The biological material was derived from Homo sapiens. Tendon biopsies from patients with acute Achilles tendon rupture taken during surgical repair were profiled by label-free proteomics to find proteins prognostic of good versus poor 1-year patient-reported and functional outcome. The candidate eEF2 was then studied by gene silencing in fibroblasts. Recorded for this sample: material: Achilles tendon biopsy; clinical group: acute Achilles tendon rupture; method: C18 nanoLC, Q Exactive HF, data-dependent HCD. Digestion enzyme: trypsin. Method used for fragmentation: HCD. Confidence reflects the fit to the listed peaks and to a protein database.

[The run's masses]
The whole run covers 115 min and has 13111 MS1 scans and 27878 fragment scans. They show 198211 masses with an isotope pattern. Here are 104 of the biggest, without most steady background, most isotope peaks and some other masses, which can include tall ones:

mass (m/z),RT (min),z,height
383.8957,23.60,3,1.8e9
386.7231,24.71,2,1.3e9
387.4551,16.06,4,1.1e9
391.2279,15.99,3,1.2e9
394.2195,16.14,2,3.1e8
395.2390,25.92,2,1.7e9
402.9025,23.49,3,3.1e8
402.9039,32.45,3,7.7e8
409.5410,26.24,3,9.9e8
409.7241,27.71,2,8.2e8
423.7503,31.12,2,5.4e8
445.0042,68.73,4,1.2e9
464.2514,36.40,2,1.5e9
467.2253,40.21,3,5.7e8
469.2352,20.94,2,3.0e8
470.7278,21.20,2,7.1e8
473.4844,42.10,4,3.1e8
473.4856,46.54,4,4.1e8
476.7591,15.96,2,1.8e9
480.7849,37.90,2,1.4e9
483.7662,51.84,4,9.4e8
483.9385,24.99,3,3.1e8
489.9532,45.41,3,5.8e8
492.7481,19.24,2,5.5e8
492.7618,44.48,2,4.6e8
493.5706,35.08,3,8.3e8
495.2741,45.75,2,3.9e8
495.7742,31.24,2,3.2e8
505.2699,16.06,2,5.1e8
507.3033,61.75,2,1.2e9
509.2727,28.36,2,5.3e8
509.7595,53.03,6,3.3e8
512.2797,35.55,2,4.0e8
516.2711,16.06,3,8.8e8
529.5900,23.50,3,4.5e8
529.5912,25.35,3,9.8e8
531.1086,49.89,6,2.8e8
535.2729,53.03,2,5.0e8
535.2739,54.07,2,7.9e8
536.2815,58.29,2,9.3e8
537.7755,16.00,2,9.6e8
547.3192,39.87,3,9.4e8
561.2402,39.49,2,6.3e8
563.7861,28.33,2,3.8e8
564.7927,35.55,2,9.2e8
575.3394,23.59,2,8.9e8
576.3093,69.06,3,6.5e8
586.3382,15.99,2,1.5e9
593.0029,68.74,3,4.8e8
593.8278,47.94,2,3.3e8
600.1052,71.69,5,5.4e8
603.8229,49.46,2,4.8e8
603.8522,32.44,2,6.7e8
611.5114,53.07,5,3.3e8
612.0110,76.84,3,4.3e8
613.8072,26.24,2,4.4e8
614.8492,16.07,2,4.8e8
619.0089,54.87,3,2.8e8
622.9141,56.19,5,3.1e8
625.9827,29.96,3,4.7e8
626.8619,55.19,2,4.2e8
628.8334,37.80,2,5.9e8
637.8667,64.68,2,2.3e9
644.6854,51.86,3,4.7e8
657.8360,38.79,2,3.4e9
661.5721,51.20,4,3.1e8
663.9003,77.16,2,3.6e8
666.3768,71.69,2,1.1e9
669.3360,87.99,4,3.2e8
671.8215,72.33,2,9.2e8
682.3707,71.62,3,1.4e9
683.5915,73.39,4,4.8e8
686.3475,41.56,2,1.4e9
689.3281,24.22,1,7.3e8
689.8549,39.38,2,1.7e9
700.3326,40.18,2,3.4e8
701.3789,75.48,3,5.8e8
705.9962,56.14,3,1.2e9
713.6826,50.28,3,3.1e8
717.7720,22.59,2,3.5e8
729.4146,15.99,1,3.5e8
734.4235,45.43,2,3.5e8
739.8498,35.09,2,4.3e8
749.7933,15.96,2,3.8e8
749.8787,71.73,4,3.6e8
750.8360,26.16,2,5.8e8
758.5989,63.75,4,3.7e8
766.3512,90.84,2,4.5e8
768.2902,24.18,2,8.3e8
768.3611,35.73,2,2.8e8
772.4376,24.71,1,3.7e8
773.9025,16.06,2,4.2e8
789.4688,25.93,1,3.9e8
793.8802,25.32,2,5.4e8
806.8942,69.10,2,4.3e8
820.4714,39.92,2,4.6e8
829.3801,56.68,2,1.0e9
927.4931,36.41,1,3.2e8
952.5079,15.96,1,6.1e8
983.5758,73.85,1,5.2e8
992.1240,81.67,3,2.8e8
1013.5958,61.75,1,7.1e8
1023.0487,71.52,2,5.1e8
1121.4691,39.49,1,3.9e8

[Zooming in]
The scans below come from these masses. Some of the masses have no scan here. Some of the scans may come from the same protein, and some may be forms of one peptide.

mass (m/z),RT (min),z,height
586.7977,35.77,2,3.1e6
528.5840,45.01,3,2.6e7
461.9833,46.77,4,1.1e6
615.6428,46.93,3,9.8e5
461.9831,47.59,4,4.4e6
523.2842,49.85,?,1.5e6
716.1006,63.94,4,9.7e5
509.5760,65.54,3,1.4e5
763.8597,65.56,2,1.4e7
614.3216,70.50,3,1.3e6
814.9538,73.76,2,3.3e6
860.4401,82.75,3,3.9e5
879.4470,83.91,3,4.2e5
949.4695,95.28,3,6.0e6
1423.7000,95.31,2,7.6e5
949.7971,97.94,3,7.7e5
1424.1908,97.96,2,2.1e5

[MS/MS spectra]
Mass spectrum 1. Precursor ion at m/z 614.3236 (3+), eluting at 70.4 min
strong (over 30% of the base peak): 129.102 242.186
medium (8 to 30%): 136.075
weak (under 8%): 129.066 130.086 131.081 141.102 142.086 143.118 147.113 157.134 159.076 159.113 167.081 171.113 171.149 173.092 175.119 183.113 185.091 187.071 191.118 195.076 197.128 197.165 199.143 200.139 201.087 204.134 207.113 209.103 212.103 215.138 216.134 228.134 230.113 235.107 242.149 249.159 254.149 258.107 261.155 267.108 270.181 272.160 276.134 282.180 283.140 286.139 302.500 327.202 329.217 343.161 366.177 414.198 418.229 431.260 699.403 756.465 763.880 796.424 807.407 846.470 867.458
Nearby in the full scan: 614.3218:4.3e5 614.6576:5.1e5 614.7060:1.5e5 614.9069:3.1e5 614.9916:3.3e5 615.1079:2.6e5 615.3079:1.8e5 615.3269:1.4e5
Leading candidate: no peptide assigned

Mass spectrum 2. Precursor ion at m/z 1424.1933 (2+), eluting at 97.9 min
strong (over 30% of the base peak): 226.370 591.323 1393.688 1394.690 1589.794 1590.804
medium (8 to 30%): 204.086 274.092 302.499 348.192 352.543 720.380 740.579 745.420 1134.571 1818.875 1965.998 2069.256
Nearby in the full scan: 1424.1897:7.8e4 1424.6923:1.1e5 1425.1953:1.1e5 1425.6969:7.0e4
Leading candidate: AYYNGISLFNNPVPYWEVQ(deam)PATFR, probability 0.90
Source protein: Biglycan (BGN, P21810)
Fragment assignments: 348.192 is internal-SLF, 591.323 is y5, 720.380 is y6, 1134.571 is y9, 1394.690 is y11, 1590.804 is y13, 1818.875 is y15, 1965.998 is y16

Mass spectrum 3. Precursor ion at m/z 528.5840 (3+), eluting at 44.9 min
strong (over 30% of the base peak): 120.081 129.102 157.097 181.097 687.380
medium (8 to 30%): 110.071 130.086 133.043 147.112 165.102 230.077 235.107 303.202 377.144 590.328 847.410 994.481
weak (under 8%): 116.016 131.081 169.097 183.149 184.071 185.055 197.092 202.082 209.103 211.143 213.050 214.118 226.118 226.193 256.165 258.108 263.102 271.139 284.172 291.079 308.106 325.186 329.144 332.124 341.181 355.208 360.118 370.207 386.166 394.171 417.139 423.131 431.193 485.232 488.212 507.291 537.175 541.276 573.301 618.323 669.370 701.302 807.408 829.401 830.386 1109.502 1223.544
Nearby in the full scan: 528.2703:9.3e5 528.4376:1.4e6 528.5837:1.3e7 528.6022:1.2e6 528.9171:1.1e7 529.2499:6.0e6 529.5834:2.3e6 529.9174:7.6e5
Leading candidate: unassigned

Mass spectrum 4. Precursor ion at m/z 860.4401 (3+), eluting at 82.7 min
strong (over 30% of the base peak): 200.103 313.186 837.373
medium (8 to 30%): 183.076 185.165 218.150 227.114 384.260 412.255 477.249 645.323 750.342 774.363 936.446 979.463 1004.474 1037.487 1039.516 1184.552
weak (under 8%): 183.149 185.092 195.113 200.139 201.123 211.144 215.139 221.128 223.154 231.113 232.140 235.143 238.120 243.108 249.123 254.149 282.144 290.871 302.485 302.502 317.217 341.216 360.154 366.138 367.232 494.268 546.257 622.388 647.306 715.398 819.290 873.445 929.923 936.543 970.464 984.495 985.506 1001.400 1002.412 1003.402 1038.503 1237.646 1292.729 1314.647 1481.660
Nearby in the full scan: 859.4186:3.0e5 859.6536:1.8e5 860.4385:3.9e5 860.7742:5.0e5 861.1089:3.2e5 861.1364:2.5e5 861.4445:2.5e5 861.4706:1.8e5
Leading candidate: AQLVPLPPSTYVEFTVSGTDC(cam)VAK, probability 0.99
Source protein: Alpha-2-HS-glycoprotein (AHSG, P02765)
Fragment assignments: 183.076 is b2-NH3, 183.149 is internal-PL-CO, 185.092 is internal-PS, 195.113 is internal-PP, 200.103 is b2, 200.139 is y2-H2O, 201.123 is y2-NH3, 211.144 is internal-PL, 218.150 is y2, 221.128 is internal-FT-CO, 231.113 is internal-FT-H2O, 249.123 is internal-FT, 282.144 is internal-PPS, 313.186 is b3, 317.217 is y3, 341.216 is internal-QLV, 384.260 is a4, 412.255 is b4, 477.249 is y4, 546.257 is internal-PPSTY, 622.388 is b6, 645.323 is internal-PPSTYV, 750.342 is y7, 837.373 is y8, 936.446 is y9, 970.464 is y18-H2O++, 979.463 is y18++, 1037.487 is y10, 1184.552 is y11

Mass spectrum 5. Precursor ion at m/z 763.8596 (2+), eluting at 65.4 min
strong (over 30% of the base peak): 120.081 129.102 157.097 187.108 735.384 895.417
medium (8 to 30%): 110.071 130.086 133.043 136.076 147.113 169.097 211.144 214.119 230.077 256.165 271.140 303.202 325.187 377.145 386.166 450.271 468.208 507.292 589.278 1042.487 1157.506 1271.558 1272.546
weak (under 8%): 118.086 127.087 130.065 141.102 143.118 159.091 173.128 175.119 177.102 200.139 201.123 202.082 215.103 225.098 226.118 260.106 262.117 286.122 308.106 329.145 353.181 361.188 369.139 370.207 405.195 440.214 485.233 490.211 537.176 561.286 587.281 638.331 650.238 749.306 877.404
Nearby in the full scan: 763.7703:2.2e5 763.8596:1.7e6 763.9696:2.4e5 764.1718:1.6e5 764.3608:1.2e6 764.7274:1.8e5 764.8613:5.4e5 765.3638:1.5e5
Leading candidate: VGVNDFC(cam)PMGFGVK, probability 0.99
Source protein: Biglycan (BGN, P21810)
Fragment assignments: 120.081 is imm(F), 129.102 is a2, 130.086 is y1-NH3, 133.043 is imm(C(cam)), 147.113 is y1, 157.097 is b2, 202.082 is internal-ND-CO, 214.119 is internal-VN, 230.077 is internal-ND, 256.165 is b3, 262.117 is internal-GFG, 271.140 is internal-GVN, 286.122 is internal-PMG, 303.202 is y3, 308.106 is internal-FC(cam), 329.145 is internal-VND, 353.181 is b4-NH3, 361.188 is internal-GFGV, 370.207 is b4, 377.145 is internal-NDF, 386.166 is internal-GVND, 450.271 is y4, 468.208 is b5-NH3, 485.233 is b5, 490.211 is internal-PMGFG, 507.292 is y5, 537.176 is internal-NDFC(cam), 589.278 is internal-PMGFGV, 638.331 is y6, 735.384 is y7, 895.417 is y8, 1042.487 is y9, 1157.506 is y10, 1271.558 is y11

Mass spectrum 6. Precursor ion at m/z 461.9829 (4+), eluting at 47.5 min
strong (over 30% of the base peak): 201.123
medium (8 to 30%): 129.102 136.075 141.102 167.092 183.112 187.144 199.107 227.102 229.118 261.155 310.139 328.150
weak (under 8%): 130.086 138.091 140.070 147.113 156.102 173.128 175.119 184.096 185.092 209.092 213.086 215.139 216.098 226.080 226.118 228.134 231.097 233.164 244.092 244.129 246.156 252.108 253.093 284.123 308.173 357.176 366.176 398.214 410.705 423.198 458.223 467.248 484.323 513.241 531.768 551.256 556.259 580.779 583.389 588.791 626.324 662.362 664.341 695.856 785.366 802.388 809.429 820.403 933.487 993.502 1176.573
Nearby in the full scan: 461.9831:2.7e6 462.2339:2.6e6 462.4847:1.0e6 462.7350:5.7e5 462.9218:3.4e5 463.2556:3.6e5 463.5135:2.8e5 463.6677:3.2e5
Leading candidate: DLPETLNELH(cam)LDHNK, probability 0.75; alternatively none of these, probability 0.25
Source protein: Biglycan (BGN, P21810), if the peptide is right
Fragment assignments: 129.102 is y1-H2O, 130.086 is y1-NH3, 147.113 is y1, 187.144 is internal-TL-CO, 199.107 is internal-PE-CO, 201.123 is a2, 209.092 is internal-PE-H2O, 213.086 is internal-ET-H2O, 215.139 is internal-TL, 216.098 is internal-NE-CO, 226.080 is internal-NE-H2O, 227.102 is internal-PE, 228.134 is internal-LN, 229.118 is b2, 231.097 is internal-ET, 244.092 is internal-NE, 244.129 is y2-NH3, 252.108 is internal-HN, 253.093 is internal-DH, 261.155 is y2, 308.173 is internal-LH(cam), 310.139 is internal-PET-H2O, 328.150 is internal-PET, 357.176 is internal-LNE, 366.176 is internal-LDH, 398.214 is y3, 410.705 is y6++, 423.198 is internal-H(cam)LD, 458.223 is internal-ETLN, 467.248 is y7++, 513.241 is y4, 531.768 is y8++, 551.256 is internal-NELH(cam), 556.259 is b5, 588.791 is y9++, 626.324 is y5, 695.856 is y11++, 802.388 is y6-H2O, 820.403 is y6, 933.487 is y7, 1176.573 is y9

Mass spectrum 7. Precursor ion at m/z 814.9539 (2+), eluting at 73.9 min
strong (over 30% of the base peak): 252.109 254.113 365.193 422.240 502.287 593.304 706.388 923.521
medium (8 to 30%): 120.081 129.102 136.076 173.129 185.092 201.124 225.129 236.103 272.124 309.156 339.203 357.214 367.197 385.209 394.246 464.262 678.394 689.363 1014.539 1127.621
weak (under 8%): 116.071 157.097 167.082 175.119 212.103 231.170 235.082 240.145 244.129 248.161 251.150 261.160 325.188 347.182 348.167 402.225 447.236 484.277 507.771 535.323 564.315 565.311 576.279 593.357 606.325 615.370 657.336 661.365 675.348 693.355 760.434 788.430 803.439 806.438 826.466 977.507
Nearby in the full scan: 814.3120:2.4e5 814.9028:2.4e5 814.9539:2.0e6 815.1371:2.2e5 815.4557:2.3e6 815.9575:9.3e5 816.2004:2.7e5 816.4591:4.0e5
Leading candidate: NHLVEIPPNLPSSLV, probability 0.99
Source protein: Biglycan (BGN, P21810)
Fragment assignments: 157.097 is internal-PS-CO, 167.082 is internal-PS-H2O, 173.129 is internal-SL-CO, 185.092 is internal-PS, 201.124 is internal-SL, 212.103 is internal-PN, 231.170 is y2, 235.082 is b2-NH3, 251.150 is internal-HL, 252.109 is b2, 254.113 is internal-PSS-H2O, 272.124 is internal-PSS, 309.156 is internal-PPN, 325.188 is internal-PNL, 347.182 is b3-H2O, 348.167 is b3-NH3, 365.193 is b3, 385.209 is internal-LPSS, 402.225 is b7++, 422.240 is internal-IPPN, 447.236 is b4-NH3, 464.262 is b4, 484.277 is y5-H2O, 502.287 is y5, 507.771 is b9++, 564.315 is b10++, 565.311 is a5, 576.279 is b5-NH3, 593.304 is b5, 606.325 is internal-PPNLPS, 615.370 is y6, 678.394 is a6, 689.363 is b6-NH3, 706.388 is b6, 803.439 is b7, 806.438 is p-NH3++, 826.466 is y8, 923.521 is y9, 1014.539 is b9, 1127.621 is b10

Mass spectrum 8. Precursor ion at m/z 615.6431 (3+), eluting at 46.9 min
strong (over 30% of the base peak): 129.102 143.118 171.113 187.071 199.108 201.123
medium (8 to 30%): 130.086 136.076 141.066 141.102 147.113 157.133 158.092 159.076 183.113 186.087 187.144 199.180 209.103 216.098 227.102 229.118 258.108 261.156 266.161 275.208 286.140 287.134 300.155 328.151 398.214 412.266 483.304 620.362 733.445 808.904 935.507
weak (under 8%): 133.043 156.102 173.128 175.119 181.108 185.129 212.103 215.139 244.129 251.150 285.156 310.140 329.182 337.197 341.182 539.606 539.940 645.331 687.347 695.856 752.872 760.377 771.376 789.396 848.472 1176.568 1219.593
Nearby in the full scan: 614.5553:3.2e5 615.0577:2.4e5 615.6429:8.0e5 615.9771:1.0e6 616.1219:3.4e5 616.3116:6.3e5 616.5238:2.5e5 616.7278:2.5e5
Leading candidate: DLPETLNELH(cam)LDHNK, probability 0.50; alternatively DLPETLNE(cam)LHLDHNK, probability 0.10; alternatively DLPETLNELHLD(cam)HNK, probability 0.10; alternatively none of these, probability 0.30
Source protein: Biglycan (BGN, P21810), if the peptide is right
Fragment assignments for the first candidate: 129.102 is y1-H2O, 130.086 is y1-NH3, 147.113 is y1, 201.123 is a2, 229.118 is b2, 244.129 is y2-NH3, 261.156 is y2, 310.140 is internal-PET-H2O, 328.151 is internal-PET, 329.182 is internal-TLN, 398.214 is y3, 539.606 is y13+++, 539.940 is y13+++ 13C, 645.331 is y10++, 687.347 is y11-NH3++, 695.856 is y11++, 760.377 is y12++, 808.904 is y13++, 1176.568 is y9, 1219.593 is b10

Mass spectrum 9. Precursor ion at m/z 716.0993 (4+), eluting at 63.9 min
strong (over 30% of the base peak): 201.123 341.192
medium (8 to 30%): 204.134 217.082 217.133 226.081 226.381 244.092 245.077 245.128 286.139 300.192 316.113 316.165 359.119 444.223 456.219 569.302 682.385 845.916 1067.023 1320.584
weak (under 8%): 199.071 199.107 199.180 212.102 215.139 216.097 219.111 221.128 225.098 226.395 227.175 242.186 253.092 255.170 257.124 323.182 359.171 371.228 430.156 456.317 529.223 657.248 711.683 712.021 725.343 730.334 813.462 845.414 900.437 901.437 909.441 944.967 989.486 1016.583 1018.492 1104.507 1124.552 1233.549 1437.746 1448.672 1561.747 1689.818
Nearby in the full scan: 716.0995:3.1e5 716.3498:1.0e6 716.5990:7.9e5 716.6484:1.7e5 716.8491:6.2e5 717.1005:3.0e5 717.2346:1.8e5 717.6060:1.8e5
Leading candidate: SLVADENPFAQGALKSEDC(cam)FILDHGK, probability 0.99
Source protein: Gelsolin (GSN, P06396)
Fragment assignments: 199.071 is internal-SE-H2O, 199.180 is internal-IL-CO, 201.123 is b2, 204.134 is y2, 212.102 is internal-NP, 216.097 is internal-EN-CO, 217.082 is internal-SE, 217.133 is internal-PF-CO, 219.111 is internal-FA, 225.098 is internal-DH-CO, 226.081 is internal-EN-H2O, 227.175 is internal-IL, 242.186 is internal-LK, 244.092 is internal-EN, 245.077 is internal-DE, 245.128 is internal-PF, 253.092 is internal-DH, 257.124 is internal-AQG, 286.139 is internal-VAD, 300.192 is b3, 316.113 is internal-ADE, 316.165 is internal-PFA, 323.182 is y3-H2O, 341.192 is y3, 359.119 is internal-DEN, 359.171 is internal-NPF, 371.228 is b4, 430.156 is internal-ADEN, 444.223 is internal-PFAQ, 456.219 is y4, 569.302 is y5, 682.385 is y6, 711.683 is y19+++, 712.021 is y19+++ 13C, 845.414 is y15++, 845.916 is y15++ 13C, 900.437 is y16-H2O++, 909.441 is y16++, 944.967 is y17++, 989.486 is y8, 1018.492 is y18++, 1067.023 is y19++, 1104.507 is y9, 1233.549 is y10, 1320.584 is y11, 1448.672 is y12, 1561.747 is y13, 1689.818 is y15

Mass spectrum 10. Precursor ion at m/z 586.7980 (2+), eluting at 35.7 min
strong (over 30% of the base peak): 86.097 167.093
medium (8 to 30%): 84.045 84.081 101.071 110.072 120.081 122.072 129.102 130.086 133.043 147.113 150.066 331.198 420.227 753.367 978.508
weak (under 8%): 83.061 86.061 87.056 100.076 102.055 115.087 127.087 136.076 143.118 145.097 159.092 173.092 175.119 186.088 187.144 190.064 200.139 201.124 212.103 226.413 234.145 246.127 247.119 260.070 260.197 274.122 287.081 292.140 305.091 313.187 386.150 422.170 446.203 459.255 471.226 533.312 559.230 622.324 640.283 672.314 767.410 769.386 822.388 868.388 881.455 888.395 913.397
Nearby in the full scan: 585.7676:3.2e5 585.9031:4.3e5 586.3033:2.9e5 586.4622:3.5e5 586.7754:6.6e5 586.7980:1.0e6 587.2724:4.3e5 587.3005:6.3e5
Leading candidate: (cam)-HPNSFIC(cam)LK, probability 0.55; alternatively H(cam)PNSFIC(cam)LK, probability 0.35
Source protein: Mimecan (OGN, P20774)
Fragment assignments for the first candidate: 84.081 is imm(K-NH3), 86.097 is imm(L/I), 87.056 is imm(N), 110.072 is imm(H), 120.081 is imm(F), 129.102 is y1-H2O, 130.086 is y1-NH3, 133.043 is imm(C(cam)), 147.113 is y1, 167.093 is a1, 212.103 is internal-PN, 246.127 is internal-IC(cam)-CO, 260.197 is y2, 274.122 is internal-IC(cam), 292.140 is b2, 420.227 is y3, 446.203 is internal-PNSF, 533.312 is y4, 640.283 is b5, 753.367 is b6, 767.410 is y6, 881.455 is y7, 913.397 is b7, 978.508 is y8

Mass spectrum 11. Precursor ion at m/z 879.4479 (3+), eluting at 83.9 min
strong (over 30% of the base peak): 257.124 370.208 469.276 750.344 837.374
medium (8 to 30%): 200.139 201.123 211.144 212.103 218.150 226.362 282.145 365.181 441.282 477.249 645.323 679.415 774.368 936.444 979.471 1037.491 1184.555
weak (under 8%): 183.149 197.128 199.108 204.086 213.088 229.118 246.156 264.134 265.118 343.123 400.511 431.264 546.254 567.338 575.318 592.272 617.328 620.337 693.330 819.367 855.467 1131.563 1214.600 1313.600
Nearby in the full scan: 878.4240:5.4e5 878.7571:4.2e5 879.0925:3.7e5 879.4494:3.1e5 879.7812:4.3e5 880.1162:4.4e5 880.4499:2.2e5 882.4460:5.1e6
Compared with scan 4, this peptide measures about 57.02 Da heavier. The peaks in common include that scan's y2, y4, y7, y8, y9, y10, y11 and y18++. Moved by the same mass: scan 4's b2 to 257.124, b3 to 370.208, b4 to 469.276, b6 to 679.415.
Leading candidate: (cam)-AQLVPLPPSTYVEFTVSGTDC(cam)VAK, probability 0.75; alternatively none of these, probability 0.25
Source protein: Alpha-2-HS-glycoprotein (AHSG, P02765), if the peptide is right
Fragment assignments: 183.149 is internal-PL-CO, 197.128 is internal-VP, 200.139 is y2-H2O, 201.123 is y2-NH3, 211.144 is internal-PL, 218.150 is y2, 229.118 is internal-VE, 257.124 is b2, 264.134 is internal-PPS-H2O, 265.118 is internal-TY, 282.145 is internal-PPS, 370.208 is b3, 441.282 is a4, 469.276 is b4, 477.249 is y4, 546.254 is internal-PPSTY, 592.272 is y5, 645.323 is internal-PPSTYV, 679.415 is b6, 750.344 is y7, 819.367 is y8-H2O, 837.374 is y8, 936.444 is y9, 979.471 is y18++, 1037.491 is y10, 1184.555 is y11, 1313.600 is y12

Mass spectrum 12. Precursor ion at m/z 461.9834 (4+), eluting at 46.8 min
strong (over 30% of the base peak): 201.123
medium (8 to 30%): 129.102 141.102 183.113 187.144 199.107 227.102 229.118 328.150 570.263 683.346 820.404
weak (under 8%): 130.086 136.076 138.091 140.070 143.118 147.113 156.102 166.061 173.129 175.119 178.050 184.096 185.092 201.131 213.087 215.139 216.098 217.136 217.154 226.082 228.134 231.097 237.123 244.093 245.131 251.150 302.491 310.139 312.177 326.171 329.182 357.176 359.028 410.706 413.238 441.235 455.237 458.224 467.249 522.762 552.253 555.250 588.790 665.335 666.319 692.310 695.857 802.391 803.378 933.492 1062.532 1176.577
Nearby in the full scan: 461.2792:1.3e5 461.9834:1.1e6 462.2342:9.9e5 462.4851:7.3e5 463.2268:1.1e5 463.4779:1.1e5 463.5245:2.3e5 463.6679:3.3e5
Leading candidate: DLPETLNELHLDH(cam)NK, probability 0.70; alternatively none of these, probability 0.30
Source protein: Biglycan (BGN, P21810), if the peptide is right
Fragment assignments: 129.102 is y1-H2O, 130.086 is y1-NH3, 147.113 is y1, 187.144 is internal-TL-CO, 199.107 is internal-PE-CO, 201.123 is a2, 213.087 is internal-ET-H2O, 215.139 is internal-TL, 216.098 is internal-NE-CO, 226.082 is internal-NE-H2O, 227.102 is internal-PE, 228.134 is internal-LN, 229.118 is b2, 231.097 is internal-ET, 244.093 is internal-NE, 251.150 is internal-LH, 310.139 is internal-PET-H2O, 326.171 is b3, 328.150 is internal-PET, 329.182 is internal-TLN, 357.176 is internal-LNE, 410.706 is y6++, 441.235 is internal-LPET, 455.237 is y3, 458.224 is internal-ETLN, 467.249 is y7++, 522.762 is y8-H2O++, 552.253 is y4-H2O, 570.263 is y4, 588.790 is y9++, 665.335 is y5-H2O, 666.319 is y5-NH3, 683.346 is y5, 802.391 is y6-H2O, 803.378 is y6-NH3, 820.404 is y6, 933.492 is y7, 1062.532 is y8, 1176.577 is y9

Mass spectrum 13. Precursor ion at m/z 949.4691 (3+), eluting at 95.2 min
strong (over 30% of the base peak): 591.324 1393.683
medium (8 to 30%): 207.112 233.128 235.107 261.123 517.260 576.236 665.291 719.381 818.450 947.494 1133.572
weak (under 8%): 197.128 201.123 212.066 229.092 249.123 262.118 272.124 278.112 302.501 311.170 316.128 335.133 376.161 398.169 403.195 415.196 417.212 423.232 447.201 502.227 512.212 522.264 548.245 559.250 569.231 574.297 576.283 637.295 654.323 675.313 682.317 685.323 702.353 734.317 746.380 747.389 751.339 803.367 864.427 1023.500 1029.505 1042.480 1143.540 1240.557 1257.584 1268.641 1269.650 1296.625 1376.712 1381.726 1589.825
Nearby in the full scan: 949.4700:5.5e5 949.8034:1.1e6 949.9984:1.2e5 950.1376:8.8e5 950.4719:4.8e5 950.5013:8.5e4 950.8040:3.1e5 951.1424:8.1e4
Relative to scan 2, the neutral mass is about 0.99 Da lighter. Recurring here: scan 2's y5. Moved by the same mass: that scan's y6 to 719.381, y9 to 1133.572, y11 to 1393.683, y13 to 1589.825.
Leading candidate: AYYNGISLFNNPVPYWEVQPATFR, probability 0.99
Source protein: Biglycan (BGN, P21810)
Fragment assignments: 197.128 is internal-PV, 201.123 is internal-IS, 207.112 is a2, 229.092 is internal-NN, 233.128 is internal-PY-CO, 235.107 is b2, 249.123 is internal-TF, 261.123 is internal-PY, 262.118 is internal-FN, 278.112 is internal-YN, 311.170 is internal-NPV, 316.128 is internal-WE, 335.133 is internal-YNG, 376.161 is internal-FNN, 398.169 is b3, 415.196 is internal-WEV, 417.212 is internal-PATF, 423.232 is y3, 447.201 is internal-PYW, 512.212 is b4, 569.231 is b5, 574.297 is y5-NH3, 591.324 is y5, 654.323 is a6, 665.291 is b6-NH3, 675.313 is internal-PYWEV, 682.317 is b6, 702.353 is y6-NH3, 719.381 is y6, 751.339 is b7-H2O, 803.367 is internal-PYWEVQ, 818.450 is y7, 864.427 is b8-H2O, 947.494 is y8, 1029.505 is b9, 1133.572 is y9, 1143.540 is b10, 1240.557 is b11-NH3, 1257.584 is b11, 1296.625 is y10, 1393.683 is y11, 1589.825 is y13

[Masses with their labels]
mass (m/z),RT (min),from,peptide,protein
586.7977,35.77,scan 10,(cam)-HPNSFIC(cam)LK (site uncertain),OGN
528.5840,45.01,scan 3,unknown,-
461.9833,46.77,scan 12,DLPETLNELHLDH(cam)NK (uncertain),"BGN, if the peptide is right"
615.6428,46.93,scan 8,DLPETLNELH(cam)LDHNK (uncertain),"BGN, if the peptide is right"
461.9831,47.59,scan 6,DLPETLNELH(cam)LDHNK (uncertain),"BGN, if the peptide is right"
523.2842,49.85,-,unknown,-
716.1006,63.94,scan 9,SLVADENPFAQGALKSEDC(cam)FILDHGK,GSN
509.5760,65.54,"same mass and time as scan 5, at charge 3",VGVNDFC(cam)PMGFGVK,BGN
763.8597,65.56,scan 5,VGVNDFC(cam)PMGFGVK,BGN
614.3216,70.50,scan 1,unknown,-
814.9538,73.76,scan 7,NHLVEIPPNLPSSLV,BGN
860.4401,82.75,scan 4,AQLVPLPPSTYVEFTVSGTDC(cam)VAK,AHSG
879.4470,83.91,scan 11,(cam)-AQLVPLPPSTYVEFTVSGTDC(cam)VAK (uncertain),"AHSG, if the peptide is right"
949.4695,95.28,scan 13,AYYNGISLFNNPVPYWEVQPATFR,BGN
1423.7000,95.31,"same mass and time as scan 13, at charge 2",AYYNGISLFNNPVPYWEVQPATFR,BGN
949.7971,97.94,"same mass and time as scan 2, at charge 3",AYYNGISLFNNPVPYWEVQ(deam)PATFR,BGN
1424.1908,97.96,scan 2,AYYNGISLFNNPVPYWEVQ(deam)PATFR,BGN

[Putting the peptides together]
- Scans 2, 5, 7 and 13: 3 peptides of Biglycan (BGN, P21810). These scans cover residues 148-162, 315-328 and 330-353 of its 368 residues. Scans 6, 8 and 12 may belong here too.